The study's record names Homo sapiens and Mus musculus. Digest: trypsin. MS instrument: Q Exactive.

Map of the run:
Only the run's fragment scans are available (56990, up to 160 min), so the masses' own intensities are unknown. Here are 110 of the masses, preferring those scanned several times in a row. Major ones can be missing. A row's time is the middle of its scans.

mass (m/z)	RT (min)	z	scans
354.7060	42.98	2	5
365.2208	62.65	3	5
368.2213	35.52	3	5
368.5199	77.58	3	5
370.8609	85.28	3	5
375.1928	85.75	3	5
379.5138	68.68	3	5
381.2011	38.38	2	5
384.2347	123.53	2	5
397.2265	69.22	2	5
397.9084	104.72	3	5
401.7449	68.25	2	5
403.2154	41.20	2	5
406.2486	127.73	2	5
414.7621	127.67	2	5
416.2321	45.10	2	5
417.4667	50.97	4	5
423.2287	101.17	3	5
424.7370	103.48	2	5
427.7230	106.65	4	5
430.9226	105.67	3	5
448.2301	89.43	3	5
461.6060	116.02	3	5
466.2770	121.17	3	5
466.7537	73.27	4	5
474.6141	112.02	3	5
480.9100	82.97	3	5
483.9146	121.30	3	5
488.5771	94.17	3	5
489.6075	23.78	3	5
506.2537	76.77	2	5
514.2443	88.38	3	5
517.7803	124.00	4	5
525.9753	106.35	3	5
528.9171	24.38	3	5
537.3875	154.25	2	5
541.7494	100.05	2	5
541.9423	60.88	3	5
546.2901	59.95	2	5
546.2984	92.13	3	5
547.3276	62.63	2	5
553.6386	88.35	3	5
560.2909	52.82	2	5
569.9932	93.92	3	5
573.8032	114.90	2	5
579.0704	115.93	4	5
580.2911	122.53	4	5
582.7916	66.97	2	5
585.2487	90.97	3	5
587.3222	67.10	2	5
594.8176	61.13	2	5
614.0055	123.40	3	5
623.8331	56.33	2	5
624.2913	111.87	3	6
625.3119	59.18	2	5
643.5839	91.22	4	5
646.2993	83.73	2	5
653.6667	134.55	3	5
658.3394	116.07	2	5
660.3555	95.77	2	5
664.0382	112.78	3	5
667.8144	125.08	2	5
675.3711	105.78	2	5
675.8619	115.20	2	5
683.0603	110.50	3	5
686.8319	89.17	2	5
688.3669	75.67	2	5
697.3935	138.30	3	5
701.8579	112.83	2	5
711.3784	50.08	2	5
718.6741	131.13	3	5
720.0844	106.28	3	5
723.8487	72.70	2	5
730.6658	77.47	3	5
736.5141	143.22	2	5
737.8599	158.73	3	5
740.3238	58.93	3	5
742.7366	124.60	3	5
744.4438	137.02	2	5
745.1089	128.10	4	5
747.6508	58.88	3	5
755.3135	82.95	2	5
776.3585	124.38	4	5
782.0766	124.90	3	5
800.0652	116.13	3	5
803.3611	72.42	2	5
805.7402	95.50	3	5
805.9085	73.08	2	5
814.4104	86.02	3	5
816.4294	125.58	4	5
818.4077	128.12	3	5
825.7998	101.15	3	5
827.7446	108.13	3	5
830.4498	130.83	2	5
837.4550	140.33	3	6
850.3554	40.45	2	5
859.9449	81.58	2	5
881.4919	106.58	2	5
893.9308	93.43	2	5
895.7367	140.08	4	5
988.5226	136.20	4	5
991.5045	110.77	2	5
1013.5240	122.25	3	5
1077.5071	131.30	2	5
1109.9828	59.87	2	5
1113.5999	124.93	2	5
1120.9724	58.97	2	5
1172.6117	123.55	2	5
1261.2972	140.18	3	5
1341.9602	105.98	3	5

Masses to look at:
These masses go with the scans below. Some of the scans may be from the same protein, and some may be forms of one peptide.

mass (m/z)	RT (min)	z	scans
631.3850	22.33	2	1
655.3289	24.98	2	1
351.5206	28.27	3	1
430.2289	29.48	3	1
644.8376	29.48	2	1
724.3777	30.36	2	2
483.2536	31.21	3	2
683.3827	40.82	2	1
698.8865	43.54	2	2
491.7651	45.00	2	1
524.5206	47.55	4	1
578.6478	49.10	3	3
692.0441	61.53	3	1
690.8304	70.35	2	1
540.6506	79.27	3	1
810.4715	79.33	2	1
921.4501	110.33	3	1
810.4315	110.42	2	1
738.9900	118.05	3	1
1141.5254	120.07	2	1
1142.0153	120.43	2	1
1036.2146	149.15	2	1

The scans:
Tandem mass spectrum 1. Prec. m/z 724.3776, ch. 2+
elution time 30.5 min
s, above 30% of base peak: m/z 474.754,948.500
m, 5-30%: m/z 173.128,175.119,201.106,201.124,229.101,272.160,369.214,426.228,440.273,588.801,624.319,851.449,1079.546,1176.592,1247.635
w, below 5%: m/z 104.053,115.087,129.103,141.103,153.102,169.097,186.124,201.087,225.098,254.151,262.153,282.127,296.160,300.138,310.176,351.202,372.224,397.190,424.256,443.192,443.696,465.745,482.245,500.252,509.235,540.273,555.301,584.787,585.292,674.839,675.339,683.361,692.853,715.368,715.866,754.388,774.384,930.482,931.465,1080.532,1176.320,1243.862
Assignments: 175.119 -> y1 | 440.273 -> y3 | 555.301 -> y4 | 683.361 -> y5 | 754.388 -> y6 | 851.449 -> y7 | 426.228 -> y7^2 | 948.500 -> y8 | 474.754 -> y8^2 | 1079.546 -> y9 | 540.273 -> y9^2 | 1176.592 -> y10 | 588.801 -> y10^2 | 1247.635 -> y11 | 624.319 -> y11^2 | 201.124 -> b2 | 272.160 -> b3 | 369.214 -> b4 | 500.252 -> b5 | 930.482 -> y8-H2O | 931.465 -> y8-NH3 | 465.745 -> y8-H2O^2 | 254.151 -> b3-H2O | 351.202 -> b4-H2O | 482.245 -> b5-H2O | 173.128 -> a2 | 715.368 -> precursor-H2O^2 | 715.866 -> precursor-NH3^2 | 141.103 -> AP-CO internal | 169.097 -> AP internal | 201.106 -> PM-CO internal | 229.101 -> PM internal | 300.138 -> APM internal | 397.190 -> APMP internal | 509.235 -> PPAQD internal | 104.053 -> Imm-M
Possible sequences:
* TVAPMPPAQDHKR (confident)
From: Trifunctional purine biosynthetic protein adenosine-3 (GART, P22102)

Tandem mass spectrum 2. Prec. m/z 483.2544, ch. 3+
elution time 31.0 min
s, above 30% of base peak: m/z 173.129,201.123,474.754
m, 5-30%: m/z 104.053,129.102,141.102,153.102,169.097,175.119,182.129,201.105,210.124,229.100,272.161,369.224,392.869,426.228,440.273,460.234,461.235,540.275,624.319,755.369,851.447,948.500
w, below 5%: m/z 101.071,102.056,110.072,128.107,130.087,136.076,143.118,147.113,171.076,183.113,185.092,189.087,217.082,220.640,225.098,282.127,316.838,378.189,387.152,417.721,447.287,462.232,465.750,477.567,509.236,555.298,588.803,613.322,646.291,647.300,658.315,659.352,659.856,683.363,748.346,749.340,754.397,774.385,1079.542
The same neutral mass as scan 1, in a different charge state and at about the same time. Shared peaks include scan 1's y7, y7^2, y8, y8^2, y9, y9^2, y10^2 and y11^2.
Assignments: 175.119 -> y1 | 440.273 -> y3 | 220.640 -> y3^2 | 555.298 -> y4 | 683.363 -> y5 | 754.397 -> y6 | 851.447 -> y7 | 426.228 -> y7^2 | 948.500 -> y8 | 474.754 -> y8^2 | 1079.542 -> y9 | 540.275 -> y9^2 | 588.803 -> y10^2 | 392.869 -> y10^3 | 624.319 -> y11^2 | 201.123 -> b2 | 272.161 -> b3 | 465.750 -> y8-H2O^2 | 183.113 -> b2-H2O | 173.129 -> a2 | 141.102 -> AP-CO internal | 169.097 -> AP internal | 201.105 -> PM-CO internal | 229.100 -> PM internal | 509.236 -> PPAQD internal | 646.291 -> PPAQDH internal | 101.071 -> Imm-Q | 104.053 -> Imm-M | 110.072 -> Imm-H
Possible sequences:
* TVAPMPPAQDHKR (confident)
From: Trifunctional purine biosynthetic protein adenosine-3 (GART, P22102)

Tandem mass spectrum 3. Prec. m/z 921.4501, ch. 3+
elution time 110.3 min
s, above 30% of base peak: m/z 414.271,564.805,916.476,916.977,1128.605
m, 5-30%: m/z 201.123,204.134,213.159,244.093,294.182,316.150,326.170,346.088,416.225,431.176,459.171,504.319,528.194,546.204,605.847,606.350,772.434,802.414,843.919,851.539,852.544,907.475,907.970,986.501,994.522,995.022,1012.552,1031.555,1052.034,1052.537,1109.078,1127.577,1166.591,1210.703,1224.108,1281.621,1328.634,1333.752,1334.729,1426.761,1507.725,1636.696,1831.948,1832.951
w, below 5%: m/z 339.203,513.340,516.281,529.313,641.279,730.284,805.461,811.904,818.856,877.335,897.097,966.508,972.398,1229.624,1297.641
Assignments: 294.182 -> y2 | 204.134 -> y3^2 | 504.319 -> y4 | 811.904 -> y14^2 | 1832.951 -> y16 | 916.977 -> y16^2 | 966.508 -> y17^2 | 995.022 -> y18^2 | 1052.537 -> y19^2 | 1109.078 -> y20^2 | 1166.591 -> y21^2 | 1224.108 -> y22^2 | 1281.621 -> y23^2 | 201.123 -> b2 | 316.150 -> b3 | 431.176 -> b4 | 546.204 -> b5 | 907.970 -> y16-H2O^2 | 986.501 -> y18-NH3^2 | 528.194 -> b5-H2O | 641.279 -> b6-H2O | 346.088 -> DDD internal
Possible sequences:
* SLDDDLDGVPLDATEDSKKN[Deamidated]EPIFK (probable)
From: U2 snRNP-associated SURP motif-containing protein (U2SURP, O15042)

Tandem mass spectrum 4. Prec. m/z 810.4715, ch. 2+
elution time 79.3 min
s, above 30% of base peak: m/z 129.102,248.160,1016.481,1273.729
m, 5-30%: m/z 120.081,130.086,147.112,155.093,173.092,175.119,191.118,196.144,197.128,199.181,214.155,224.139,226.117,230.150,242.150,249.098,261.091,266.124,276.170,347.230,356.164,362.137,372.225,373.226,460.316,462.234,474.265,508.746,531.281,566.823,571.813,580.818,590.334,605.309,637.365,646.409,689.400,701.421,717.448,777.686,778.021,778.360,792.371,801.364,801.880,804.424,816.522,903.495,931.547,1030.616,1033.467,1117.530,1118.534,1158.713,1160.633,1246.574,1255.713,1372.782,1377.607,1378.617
Assignments: 147.112 -> y1 | 248.160 -> y2 | 347.230 -> y3 | 460.316 -> y4 | 646.409 -> y6 | 717.448 -> y7 | 816.522 -> y8 | 931.547 -> y9 | 1030.616 -> y10 | 1158.713 -> y11 | 701.421 -> y13^2 | 462.234 -> b4 | 590.334 -> b5 | 689.400 -> b6 | 804.424 -> b7 | 903.495 -> b8 | 531.281 -> b10^2 | 1160.633 -> b11 | 580.818 -> b11^2 | 1273.729 -> b12 | 637.365 -> b12^2 | 1372.782 -> b13 | 129.102 -> y1-H2O | 130.086 -> y1-NH3 | 230.150 -> y2-H2O | 571.813 -> b11-H2O^2 | 1255.713 -> b12-H2O | 191.118 -> a2 | 276.170 -> FK internal | 372.225 -> KDK internal | 120.081 -> Imm-F
Possible sequences:
* AFKDKVDVASVIVTK (confident)
From: Signal recognition particle subunit SRP54 (SRP54, P61011)

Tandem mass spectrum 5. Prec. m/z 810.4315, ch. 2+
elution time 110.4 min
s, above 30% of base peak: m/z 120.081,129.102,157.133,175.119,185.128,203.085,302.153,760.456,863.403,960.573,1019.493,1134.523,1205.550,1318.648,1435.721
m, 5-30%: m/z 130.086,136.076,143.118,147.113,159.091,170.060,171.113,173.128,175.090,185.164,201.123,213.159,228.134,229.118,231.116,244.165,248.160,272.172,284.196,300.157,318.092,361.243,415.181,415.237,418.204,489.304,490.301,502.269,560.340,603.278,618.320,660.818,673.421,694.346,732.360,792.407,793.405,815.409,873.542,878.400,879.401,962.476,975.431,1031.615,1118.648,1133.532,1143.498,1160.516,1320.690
Assignments: 147.113 -> y1 | 248.160 -> y2 | 361.243 -> y3 | 489.304 -> y4 | 560.340 -> y5 | 673.421 -> y6 | 760.456 -> y7 | 873.542 -> y8 | 960.573 -> y9 | 1031.615 -> y10 | 1118.648 -> y11 | 1320.690 -> y13 | 1435.721 -> y14 | 185.128 -> b2 | 300.157 -> b3 | 415.181 -> b4 | 129.102 -> y1-H2O | 130.086 -> y1-NH3 | 157.133 -> a2 | 318.092 -> DDS internal
Possible sequences:
* AIDDSSASISLAQLTK (confident)
From: E3 ubiquitin-protein ligase RBBP6 (RBBP6, Q7Z6E9)

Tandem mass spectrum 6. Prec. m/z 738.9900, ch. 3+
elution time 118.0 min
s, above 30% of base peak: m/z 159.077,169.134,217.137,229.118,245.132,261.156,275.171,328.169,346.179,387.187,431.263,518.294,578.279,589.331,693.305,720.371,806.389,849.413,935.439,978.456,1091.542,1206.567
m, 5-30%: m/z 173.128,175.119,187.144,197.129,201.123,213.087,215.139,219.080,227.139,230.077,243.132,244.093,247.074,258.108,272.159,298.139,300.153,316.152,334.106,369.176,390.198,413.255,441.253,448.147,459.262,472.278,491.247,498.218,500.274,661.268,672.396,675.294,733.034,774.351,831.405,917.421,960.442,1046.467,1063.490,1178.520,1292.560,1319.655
Assignments: 275.171 -> y3 | 390.198 -> y4 | 491.247 -> y5 | 578.279 -> y6 | 693.305 -> y7 | 806.389 -> y8 | 935.439 -> y9 | 1063.490 -> y10 | 1178.520 -> y11 | 1292.560 -> y12 | 245.132 -> b2 | 346.179 -> b3 | 459.262 -> b4 | 201.123 -> y2-NH3 | 675.294 -> y7-H2O | 917.421 -> y9-H2O | 1046.467 -> y10-NH3 | 328.169 -> b3-H2O | 441.253 -> b4-H2O | 774.351 -> b7-H2O | 217.137 -> a2 | 244.093 -> DGA internal | 298.139 -> LDS-H2O internal | 316.152 -> LDS internal | 334.106 -> MDS internal | 448.147 -> DSMN internal
Possible sequences:
* LMTIMDSMNDQELDSTDGAK (confident)
From: Signal recognition particle subunit SRP54 (SRP54, P61011)
Probable second peptide in the scan: SAIDLEEMASGLNK/2 at m/z 739.36, with 159.077 -> b2 | 261.156 -> y2 | 272.159 -> b3 | 387.187 -> b4 | 431.263 -> y4 | 500.274 -> b5 | 518.294 -> y5 | 589.331 -> y6 | 720.371 -> y7 | 849.413 -> y8 | 978.456 -> y9 | 1091.542 -> y10 | 1206.567 -> y11 | 1319.655 -> y12

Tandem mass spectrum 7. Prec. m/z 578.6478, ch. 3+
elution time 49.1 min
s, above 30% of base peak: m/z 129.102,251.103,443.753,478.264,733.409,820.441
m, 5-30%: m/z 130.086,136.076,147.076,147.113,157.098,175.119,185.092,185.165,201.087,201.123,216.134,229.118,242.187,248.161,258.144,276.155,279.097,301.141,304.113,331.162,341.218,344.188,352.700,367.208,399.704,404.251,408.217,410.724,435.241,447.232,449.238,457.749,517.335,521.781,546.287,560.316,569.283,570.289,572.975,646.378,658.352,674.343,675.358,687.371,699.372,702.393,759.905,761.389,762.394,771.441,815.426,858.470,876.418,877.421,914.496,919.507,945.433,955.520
Assignments: 147.113 -> y1 | 276.155 -> y2 | 702.393 -> y12^2 | 759.905 -> y13^2 | 216.134 -> b2 | 331.162 -> b3 | 129.102 -> y1-H2O | 130.086 -> y1-NH3 | 258.144 -> y2-H2O | 572.975 -> precursor-NH3^3
Possible sequences:
* SKDTVSEDTIRLIEK (likely)

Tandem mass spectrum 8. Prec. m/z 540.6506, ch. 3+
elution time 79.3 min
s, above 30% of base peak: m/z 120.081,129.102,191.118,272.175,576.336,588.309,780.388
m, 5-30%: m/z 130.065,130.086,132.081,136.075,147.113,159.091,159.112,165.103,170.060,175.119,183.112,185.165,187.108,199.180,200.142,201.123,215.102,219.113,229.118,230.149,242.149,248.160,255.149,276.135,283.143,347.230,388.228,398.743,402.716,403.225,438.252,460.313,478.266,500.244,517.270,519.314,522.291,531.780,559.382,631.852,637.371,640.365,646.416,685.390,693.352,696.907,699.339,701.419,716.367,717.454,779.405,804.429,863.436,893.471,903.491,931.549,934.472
The same neutral mass as scan 4, at another charge and at about the same time. Recurring here: that scan's y1, y2, y3, y4, y6, y7, y9 and y13^2.
Assignments: 147.113 -> y1 | 248.160 -> y2 | 347.230 -> y3 | 460.313 -> y4 | 559.382 -> y5 | 646.416 -> y6 | 717.454 -> y7 | 931.549 -> y9 | 701.419 -> y13^2 | 219.113 -> b2 | 804.429 -> b7 | 402.716 -> b7^2 | 903.491 -> b8 | 637.371 -> b12^2 | 129.102 -> y1-H2O | 130.086 -> y1-NH3 | 230.149 -> y2-H2O | 165.103 -> b3-H2O^2 | 191.118 -> a2 | 120.081 -> Imm-F
Possible sequences:
* AFKDKVDVASVIVTK (confident)
From: Signal recognition particle subunit SRP54 (SRP54, P61011)

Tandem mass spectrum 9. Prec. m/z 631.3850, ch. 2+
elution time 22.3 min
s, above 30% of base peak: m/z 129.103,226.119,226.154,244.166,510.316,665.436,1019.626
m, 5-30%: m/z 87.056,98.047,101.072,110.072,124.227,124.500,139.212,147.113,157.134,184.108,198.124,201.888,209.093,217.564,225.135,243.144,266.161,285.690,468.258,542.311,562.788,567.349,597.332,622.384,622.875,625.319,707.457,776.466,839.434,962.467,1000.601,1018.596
Assignments: 147.113 -> y1 | 244.166 -> y2 | 665.436 -> y6 | 1019.626 -> y9 | 510.316 -> y9^2 | 243.144 -> b2 | 597.332 -> b5 | 1018.596 -> b9 | 129.103 -> y1-H2O | 226.154 -> y2-H2O | 776.466 -> y7-H2O | 225.135 -> b2-H2O | 226.119 -> b2-NH3 | 1000.601 -> b9-H2O | 87.056 -> a1 | 622.384 -> precursor-H2O^2 | 622.875 -> precursor-NH3^2
Possible sequences:
* NKPKEPPKVPK (probable)
From: WD repeat-containing protein 36 (WDR36, Q8NI36)

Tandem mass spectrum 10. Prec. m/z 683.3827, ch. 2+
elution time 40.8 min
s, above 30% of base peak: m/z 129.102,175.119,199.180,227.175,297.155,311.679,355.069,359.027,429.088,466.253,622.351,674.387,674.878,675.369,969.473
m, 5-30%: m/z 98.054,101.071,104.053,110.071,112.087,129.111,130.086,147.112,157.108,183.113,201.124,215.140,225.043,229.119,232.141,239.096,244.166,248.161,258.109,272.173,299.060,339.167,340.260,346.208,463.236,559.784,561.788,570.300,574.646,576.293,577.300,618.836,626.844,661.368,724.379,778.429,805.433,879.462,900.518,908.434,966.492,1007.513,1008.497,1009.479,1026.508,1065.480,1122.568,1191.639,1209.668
Assignments: 175.119 -> y1 | 232.141 -> y2 | 466.253 -> y4 | 622.351 -> y5 | 463.236 -> y8^2 | 1026.508 -> y9 | 570.300 -> y10^2 | 626.844 -> y11^2 | 227.175 -> b2 | 340.260 -> b3 | 900.518 -> b8 | 1191.639 -> b11 | 157.108 -> y1-H2O | 908.434 -> y8-NH3 | 1008.497 -> y9-H2O | 1009.479 -> y9-NH3 | 1122.568 -> y10-NH3 | 561.788 -> y10-NH3^2 | 199.180 -> a2 | 674.387 -> precursor-H2O^2 | 674.878 -> precursor-NH3^2 | 215.140 -> IT internal | 110.071 -> Imm-H | 112.087 -> Imm-R-NH3
Possible sequences:
* ILITTSDRPHGR (confident)
From: Ribosome production factor 1 (RPF1, Q9H9Y2)

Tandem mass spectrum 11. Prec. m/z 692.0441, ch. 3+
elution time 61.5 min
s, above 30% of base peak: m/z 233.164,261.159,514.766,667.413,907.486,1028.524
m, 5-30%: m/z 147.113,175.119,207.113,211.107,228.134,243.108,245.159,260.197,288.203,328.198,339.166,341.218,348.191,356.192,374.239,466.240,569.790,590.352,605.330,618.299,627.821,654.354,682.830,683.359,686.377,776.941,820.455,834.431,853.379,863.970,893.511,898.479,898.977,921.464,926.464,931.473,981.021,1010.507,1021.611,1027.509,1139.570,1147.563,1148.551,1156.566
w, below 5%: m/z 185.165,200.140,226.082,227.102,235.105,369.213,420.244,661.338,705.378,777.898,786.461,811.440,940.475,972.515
Assignments: 147.113 -> y1 | 260.197 -> y2 | 374.239 -> y3 | 667.413 -> y6 | 893.511 -> y8 | 1021.611 -> y9 | 776.941 -> y14^2 | 820.455 -> y15^2 | 863.970 -> y16^2 | 907.486 -> y17^2 | 605.330 -> y17^3 | 981.021 -> y18^2 | 654.354 -> y18^3 | 261.159 -> b2 | 348.191 -> b3 | 898.479 -> y17-H2O^2 | 972.515 -> y18-NH3^2 | 233.164 -> a2 | 200.140 -> NL-CO internal | 227.102 -> PE internal | 228.134 -> NL internal | 898.977 -> y17-H2O^2+i
Possible sequences:
* LFSSSSNTTKKPEPPVNLK (confident)
From: C-Jun-amino-terminal kinase-interacting protein 4 (SPAG9, O60271)

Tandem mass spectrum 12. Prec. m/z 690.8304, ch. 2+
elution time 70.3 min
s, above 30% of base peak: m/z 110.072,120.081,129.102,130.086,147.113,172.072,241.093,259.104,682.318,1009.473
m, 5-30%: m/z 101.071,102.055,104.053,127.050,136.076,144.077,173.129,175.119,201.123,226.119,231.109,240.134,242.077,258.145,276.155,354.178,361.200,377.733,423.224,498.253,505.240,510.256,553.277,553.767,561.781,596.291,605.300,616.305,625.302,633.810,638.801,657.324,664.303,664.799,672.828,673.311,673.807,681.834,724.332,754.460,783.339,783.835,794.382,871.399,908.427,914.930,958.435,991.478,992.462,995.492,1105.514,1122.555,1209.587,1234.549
Assignments: 147.113 -> y1 | 276.155 -> y2 | 423.224 -> y3 | 510.256 -> y4 | 657.324 -> y5 | 794.382 -> y6 | 908.427 -> y7 | 1009.473 -> y8 | 505.240 -> y8^2 | 1122.555 -> y9 | 561.781 -> y9^2 | 1209.587 -> y10 | 605.300 -> y10^2 | 633.810 -> y11^2 | 172.072 -> b2 | 259.104 -> b3 | 724.332 -> b7 | 871.399 -> b8 | 958.435 -> b9 | 1105.514 -> b10 | 1234.549 -> b11 | 129.102 -> y1-H2O | 130.086 -> y1-NH3 | 258.145 -> y2-H2O | 596.291 -> y10-H2O^2 | 625.302 -> y11-NH3^2 | 241.093 -> b3-H2O | 242.077 -> b3-NH3 | 354.178 -> b4-H2O | 144.077 -> a2 | 231.109 -> a3 | 682.318 -> precursor-NH3^2 | 173.129 -> SL-CO internal | 201.123 -> SL internal | 102.055 -> Imm-E | 110.072 -> Imm-H | 120.081 -> Imm-F
Possible sequences:
* NGSLTNHFSFEK (confident)
From: Trifunctional purine biosynthetic protein adenosine-3 (GART, P22102)

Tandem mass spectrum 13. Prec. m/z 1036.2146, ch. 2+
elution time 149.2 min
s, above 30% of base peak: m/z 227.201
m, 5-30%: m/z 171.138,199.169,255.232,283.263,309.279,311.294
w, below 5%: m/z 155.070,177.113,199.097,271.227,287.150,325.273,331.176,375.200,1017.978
Assignments: -
Possible sequences: none found

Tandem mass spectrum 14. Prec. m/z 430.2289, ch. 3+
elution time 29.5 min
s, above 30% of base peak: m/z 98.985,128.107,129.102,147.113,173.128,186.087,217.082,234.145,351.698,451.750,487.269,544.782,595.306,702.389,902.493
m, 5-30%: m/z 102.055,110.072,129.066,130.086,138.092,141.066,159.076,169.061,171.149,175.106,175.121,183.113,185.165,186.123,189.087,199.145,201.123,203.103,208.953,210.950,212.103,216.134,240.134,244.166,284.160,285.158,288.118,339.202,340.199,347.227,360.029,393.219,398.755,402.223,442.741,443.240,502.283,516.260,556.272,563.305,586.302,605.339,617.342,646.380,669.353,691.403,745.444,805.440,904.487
Assignments: 147.113 -> y1 | 234.145 -> y2 | 347.227 -> y3 | 563.305 -> y5 | 691.403 -> y6 | 805.440 -> y7 | 902.493 -> y8 | 451.750 -> y8^2 | 487.269 -> y9^2 | 544.782 -> y10^2 | 595.306 -> y11^2 | 201.123 -> b2 | 129.102 -> y1-H2O | 130.086 -> y1-NH3 | 216.134 -> y2-H2O | 442.741 -> y8-H2O^2 | 443.240 -> y8-NH3^2 | 586.302 -> y11-H2O^2 | 183.113 -> b2-H2O | 173.128 -> a2 | 189.087 -> TD-CO internal | 212.103 -> PN internal | 217.082 -> TD internal | 288.118 -> TDA internal | 340.199 -> PNK internal | 556.272 -> PNKSE internal | 669.353 -> PNKSEI internal | 102.055 -> Imm-E
Possible sequences:
* VTDAPNKSEISK (confident)
From: C-Jun-amino-terminal kinase-interacting protein 4 (SPAG9, O60271)
Probable second peptide in the scan: ANVVTTPSTNRK/3 at m/z 429.90, with 186.087 -> b2 | 285.158 -> b3 | 605.339 -> y5 | 702.389 -> y6 | 904.487 -> y8

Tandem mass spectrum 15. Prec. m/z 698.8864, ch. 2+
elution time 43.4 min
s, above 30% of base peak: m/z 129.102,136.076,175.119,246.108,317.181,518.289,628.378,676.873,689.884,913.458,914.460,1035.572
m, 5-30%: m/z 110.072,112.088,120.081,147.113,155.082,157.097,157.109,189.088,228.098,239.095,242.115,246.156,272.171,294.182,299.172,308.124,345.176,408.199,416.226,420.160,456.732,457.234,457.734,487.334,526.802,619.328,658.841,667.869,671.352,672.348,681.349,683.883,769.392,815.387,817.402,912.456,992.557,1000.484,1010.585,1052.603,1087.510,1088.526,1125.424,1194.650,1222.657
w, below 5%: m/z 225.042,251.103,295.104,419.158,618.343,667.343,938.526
Assignments: 175.119 -> y1 | 628.378 -> y6 | 1052.603 -> y10 | 526.802 -> y10^2 | 189.088 -> b2 | 246.108 -> b3 | 345.176 -> b4 | 769.392 -> b8 | 1222.657 -> b13 | 157.109 -> y1-H2O | 938.526 -> y9-NH3 | 1035.572 -> y10-NH3 | 518.289 -> y10-NH3^2 | 228.098 -> b3-H2O | 317.181 -> a4 | 689.884 -> precursor-H2O^2 | 129.102 -> GV-CO internal | 155.082 -> PG internal | 157.097 -> GV internal | 242.115 -> PGS internal | 112.088 -> Imm-R-NH3
Possible sequences:
* TSGVPGNRPGSVIR (probable)
From: C-Jun-amino-terminal kinase-interacting protein 4 (SPAG9, O60271)
Probable second peptide in the scan: SGYSSPGSPGTPGSR/2 at m/z 697.32, with 308.124 -> b3 | 416.226 -> y4 | 671.352 -> y7 | 912.456 -> y10

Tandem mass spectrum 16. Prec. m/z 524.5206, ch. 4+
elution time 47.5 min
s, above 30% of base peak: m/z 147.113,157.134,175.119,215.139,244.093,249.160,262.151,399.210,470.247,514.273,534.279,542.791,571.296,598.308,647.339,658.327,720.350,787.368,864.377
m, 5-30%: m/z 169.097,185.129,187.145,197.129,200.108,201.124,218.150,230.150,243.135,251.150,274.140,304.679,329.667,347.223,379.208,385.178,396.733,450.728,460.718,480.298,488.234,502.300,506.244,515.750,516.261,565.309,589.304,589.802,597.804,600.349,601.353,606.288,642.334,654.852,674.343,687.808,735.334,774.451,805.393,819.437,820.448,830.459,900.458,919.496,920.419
Assignments: 175.119 -> y1 | 262.151 -> y2 | 399.210 -> y3 | 200.108 -> y3^2 | 470.247 -> y4 | 571.296 -> y5 | 658.327 -> y6 | 329.667 -> y6^2 | 787.368 -> y7 | 900.458 -> y8 | 450.728 -> y8^2 | 230.150 -> b2 | 480.298 -> b4 | 304.679 -> b5^2 | 534.279 -> b10^2 | 598.308 -> b11^2 | 654.852 -> b12^2 | 506.244 -> y9-NH3^2 | 589.304 -> b11-H2O^2 | 201.124 -> LS internal | 215.139 -> LE-CO internal | 243.135 -> LE internal | 244.093 -> DQ internal | 251.150 -> LH internal | 379.208 -> LHQ internal | 589.802 -> b11-H2O^2+i
Possible sequences:
* TKLHQLSGSDQLESTAHSR (confident)
From: C-Jun-amino-terminal kinase-interacting protein 4 (SPAG9, O60271)

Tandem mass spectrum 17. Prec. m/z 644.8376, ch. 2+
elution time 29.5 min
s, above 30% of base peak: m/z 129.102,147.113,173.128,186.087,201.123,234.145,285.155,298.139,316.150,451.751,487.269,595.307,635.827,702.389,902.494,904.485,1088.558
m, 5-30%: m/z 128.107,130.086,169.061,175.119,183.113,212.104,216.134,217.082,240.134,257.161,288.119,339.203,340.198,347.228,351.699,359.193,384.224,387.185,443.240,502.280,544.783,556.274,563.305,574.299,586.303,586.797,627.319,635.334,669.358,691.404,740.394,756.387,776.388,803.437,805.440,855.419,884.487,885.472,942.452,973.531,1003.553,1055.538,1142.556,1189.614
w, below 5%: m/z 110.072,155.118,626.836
Same neutral mass as scan 14, at another charge and at about the same time. The peaks in common include that scan's y5, y6, y7, y8, y8^2, y9^2, y10^2 and y11^2.
Assignments: 147.113 -> y1 | 234.145 -> y2 | 347.228 -> y3 | 563.305 -> y5 | 691.404 -> y6 | 805.440 -> y7 | 902.494 -> y8 | 451.751 -> y8^2 | 973.531 -> y9 | 487.269 -> y9^2 | 1088.558 -> y10 | 544.783 -> y10^2 | 1189.614 -> y11 | 595.307 -> y11^2 | 201.123 -> b2 | 316.150 -> b3 | 387.185 -> b4 | 942.452 -> b9 | 1055.538 -> b10 | 129.102 -> y1-H2O | 130.086 -> y1-NH3 | 216.134 -> y2-H2O | 884.487 -> y8-H2O | 885.472 -> y8-NH3 | 443.240 -> y8-NH3^2 | 586.303 -> y11-H2O^2 | 586.797 -> y11-NH3^2 | 183.113 -> b2-H2O | 298.139 -> b3-H2O | 173.128 -> a2 | 359.193 -> a4 | 212.104 -> PN internal | 217.082 -> TD internal | 288.119 -> TDA internal | 340.198 -> PNK internal | 556.274 -> PNKSE internal | 669.358 -> PNKSEI internal
Possible sequences:
* VTDAPNKSEISK (probable)
From: C-Jun-amino-terminal kinase-interacting protein 4 (SPAG9, O60271)
Probable second peptide in the scan: ANVVTTPSTNRK/2 at m/z 644.35, with 186.087 -> b2 | 285.155 -> b3 | 384.224 -> b4 | 702.389 -> y6 | 803.437 -> y7 | 904.485 -> y8 | 1003.553 -> y9

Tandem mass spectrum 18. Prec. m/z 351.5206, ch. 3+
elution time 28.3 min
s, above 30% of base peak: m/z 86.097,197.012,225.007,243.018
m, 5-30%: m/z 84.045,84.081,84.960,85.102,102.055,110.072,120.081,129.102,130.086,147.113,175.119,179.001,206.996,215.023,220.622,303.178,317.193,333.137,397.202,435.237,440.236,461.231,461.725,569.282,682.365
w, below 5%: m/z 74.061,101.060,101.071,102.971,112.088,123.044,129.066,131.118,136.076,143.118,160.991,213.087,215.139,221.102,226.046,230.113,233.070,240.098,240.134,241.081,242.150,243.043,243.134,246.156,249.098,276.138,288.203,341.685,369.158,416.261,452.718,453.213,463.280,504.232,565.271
Assignments: 175.119 -> y1 | 303.178 -> y2 | 440.236 -> y3 | 220.622 -> y3^2 | 569.282 -> y4 | 682.365 -> y5 | 341.685 -> y5^2 | 242.150 -> b2 | 276.138 -> y4-H2O^2 | 397.202 -> y6-H2O^2 | 461.231 -> y7-H2O^2 | 461.725 -> y7-NH3^2 | 84.045 -> Imm-E-H2O | 86.097 -> Imm-L/I | 101.071 -> Imm-Q | 102.055 -> Imm-E | 110.072 -> Imm-H | 112.088 -> Imm-R-NH3
Possible sequences:
* IQELEHQR (confident)
From: Rab GTPase-activating protein 1-like, isoform 10 (RABGAP1L, B7ZAP0)

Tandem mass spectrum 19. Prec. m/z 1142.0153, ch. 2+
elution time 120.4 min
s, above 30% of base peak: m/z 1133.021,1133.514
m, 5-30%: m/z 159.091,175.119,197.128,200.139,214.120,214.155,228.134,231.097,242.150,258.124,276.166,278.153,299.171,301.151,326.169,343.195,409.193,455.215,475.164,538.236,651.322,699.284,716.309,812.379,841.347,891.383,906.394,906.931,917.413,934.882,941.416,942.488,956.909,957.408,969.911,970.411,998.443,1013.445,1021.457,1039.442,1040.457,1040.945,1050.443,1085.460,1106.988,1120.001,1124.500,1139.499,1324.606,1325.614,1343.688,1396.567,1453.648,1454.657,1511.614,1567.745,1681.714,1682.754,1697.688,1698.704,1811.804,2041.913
Assignments: -
Possible sequences: unassigned

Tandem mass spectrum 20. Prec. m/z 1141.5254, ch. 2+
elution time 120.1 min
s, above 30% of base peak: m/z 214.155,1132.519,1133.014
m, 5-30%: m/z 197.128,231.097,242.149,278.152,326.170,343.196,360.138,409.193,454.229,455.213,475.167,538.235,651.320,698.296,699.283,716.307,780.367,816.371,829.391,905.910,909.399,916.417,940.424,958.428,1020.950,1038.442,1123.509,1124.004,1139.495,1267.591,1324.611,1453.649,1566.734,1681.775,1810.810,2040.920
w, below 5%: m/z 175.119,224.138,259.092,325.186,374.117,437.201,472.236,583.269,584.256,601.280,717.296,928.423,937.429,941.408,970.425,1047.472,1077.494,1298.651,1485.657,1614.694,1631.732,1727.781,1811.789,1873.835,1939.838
Assignments: 278.152 -> y2 | 409.193 -> y3 | 538.235 -> y4 | 651.320 -> y5 | 780.367 -> y6 | 909.399 -> y7 | 1038.442 -> y8 | 1139.495 -> y9 | 1267.591 -> y10 | 1324.611 -> y11 | 1453.649 -> y12 | 1566.734 -> y13 | 1681.775 -> y14 | 1810.810 -> y15 | 905.910 -> y15^2 | 1939.838 -> y16 | 970.425 -> y16^2 | 1020.950 -> y17^2 | 1077.494 -> y18^2 | 242.149 -> b2 | 343.196 -> b3 | 472.236 -> b4 | 601.280 -> b5 | 716.307 -> b6 | 829.391 -> b7 | 958.428 -> b8 | 1631.732 -> b14 | 816.371 -> b14^2 | 1873.835 -> b16 | 937.429 -> b16^2 | 224.138 -> b2-H2O | 325.186 -> b3-H2O | 326.170 -> b3-NH3 | 454.229 -> b4-H2O | 455.213 -> b4-NH3 | 583.269 -> b5-H2O | 584.256 -> b5-NH3 | 698.296 -> b6-H2O | 699.283 -> b6-NH3 | 940.424 -> b8-H2O | 941.408 -> b8-NH3 | 1485.657 -> b13-NH3 | 1614.694 -> b14-NH3 | 1727.781 -> b15-NH3 | 928.423 -> b16-H2O^2 | 214.155 -> a2 | 1132.519 -> precursor-H2O^2 | 1133.014 -> precursor-NH3^2 | 231.097 -> TE internal | 259.092 -> EE internal | 360.138 -> TEE internal | 374.117 -> EED internal | 475.167 -> TEED internal
Possible sequences:
* QITEEDLEGKTEEEIEMMK (confident)
From: U4/U6.U5 small nuclear ribonucleoprotein 27 kDa protein (SNRNP27, Q8WVK2)

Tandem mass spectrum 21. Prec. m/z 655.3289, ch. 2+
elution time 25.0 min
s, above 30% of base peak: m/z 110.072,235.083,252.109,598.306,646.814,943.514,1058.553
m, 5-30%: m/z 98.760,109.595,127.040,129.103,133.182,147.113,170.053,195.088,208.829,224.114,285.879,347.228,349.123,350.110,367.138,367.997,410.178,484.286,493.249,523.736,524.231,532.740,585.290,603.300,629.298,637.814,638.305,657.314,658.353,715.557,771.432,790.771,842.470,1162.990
Assignments: 147.113 -> y1 | 347.228 -> y3 | 484.286 -> y4 | 658.353 -> y6 | 771.432 -> y7 | 842.470 -> y8 | 943.514 -> y9 | 1058.553 -> y10 | 598.306 -> y11^2 | 252.109 -> b2 | 367.138 -> b3 | 532.740 -> b10^2 | 129.103 -> y1-H2O | 235.083 -> b2-NH3 | 349.123 -> b3-H2O | 350.110 -> b3-NH3 | 523.736 -> b10-H2O^2 | 524.231 -> b10-NH3^2 | 224.114 -> a2 | 646.814 -> precursor-NH3^2 | 110.072 -> Imm-H
Possible sequences:
* NHDTAISSHTVK (confident)
From: Outer kinetochore KNL1 complex subunit KNL1 (KNL1, Q8NG31)

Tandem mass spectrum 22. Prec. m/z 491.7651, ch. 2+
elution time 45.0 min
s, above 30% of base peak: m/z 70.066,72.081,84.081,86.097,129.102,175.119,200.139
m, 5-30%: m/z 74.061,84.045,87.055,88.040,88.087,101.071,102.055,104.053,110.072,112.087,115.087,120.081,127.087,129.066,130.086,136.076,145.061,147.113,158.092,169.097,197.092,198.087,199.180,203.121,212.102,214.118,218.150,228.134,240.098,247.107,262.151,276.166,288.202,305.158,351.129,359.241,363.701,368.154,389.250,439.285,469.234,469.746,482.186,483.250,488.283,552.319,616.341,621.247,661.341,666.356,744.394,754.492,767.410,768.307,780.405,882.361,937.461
Assignments: -
Possible sequences: unidentified

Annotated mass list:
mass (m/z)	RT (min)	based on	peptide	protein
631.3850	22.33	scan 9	NKPKEPPKVPK	WDR36
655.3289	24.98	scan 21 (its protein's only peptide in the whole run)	NHDTAISSHTVK	KNL1 (rests on one peptide)
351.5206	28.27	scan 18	IQELEHQR	RABGAP1L
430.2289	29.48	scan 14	VTDAPNKSEISK	SPAG9
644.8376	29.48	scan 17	VTDAPNKSEISK	SPAG9
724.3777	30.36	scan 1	TVAPMPPAQDHKR	GART
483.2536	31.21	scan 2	TVAPMPPAQDHKR	GART
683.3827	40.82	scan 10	ILITTSDRPHGR	RPF1
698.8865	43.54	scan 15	TSGVPGNRPGSVIR	SPAG9
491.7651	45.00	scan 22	unknown	-
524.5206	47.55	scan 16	TKLHQLSGSDQLESTAHSR	SPAG9
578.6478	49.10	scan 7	SKDTVSEDTIRLIEK (uncertain)	-
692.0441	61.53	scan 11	LFSSSSNTTKKPEPPVNLK	SPAG9
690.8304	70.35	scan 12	NGSLTNHFSFEK	GART
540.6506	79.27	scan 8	AFKDKVDVASVIVTK	SRP54
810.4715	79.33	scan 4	AFKDKVDVASVIVTK	SRP54
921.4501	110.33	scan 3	SLDDDLDGVPLDATEDSKKN[Deamidated]EPIFK	U2SURP
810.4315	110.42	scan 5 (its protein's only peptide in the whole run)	AIDDSSASISLAQLTK	RBBP6 (rests on one peptide)
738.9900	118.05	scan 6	LMTIMDSMNDQELDSTDGAK	SRP54
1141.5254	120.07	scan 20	QITEEDLEGKTEEEIEMMK	SNRNP27
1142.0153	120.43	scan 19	unknown	-
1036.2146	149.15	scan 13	unknown	-

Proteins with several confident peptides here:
- Scans 1, 2 and 12: 2 peptides of Trifunctional purine biosynthetic protein adenosine-3 (GART, P22102). These scans cover residues 208-220 and 794-805 of its 1010 residues.
- Scans 4, 6 and 8: 2 peptides of Signal recognition particle subunit SRP54 (SRP54, P61011). These scans cover residues 235-249 and 375-394 of its 504 residues.
- Scans 11, 14, 15, 16 and 17: 4 peptides of C-Jun-amino-terminal kinase-interacting protein 4 (SPAG9, O60271). These scans cover residues 177-195, 304-315, 559-577 and 1178-1191 of its 1321 residues.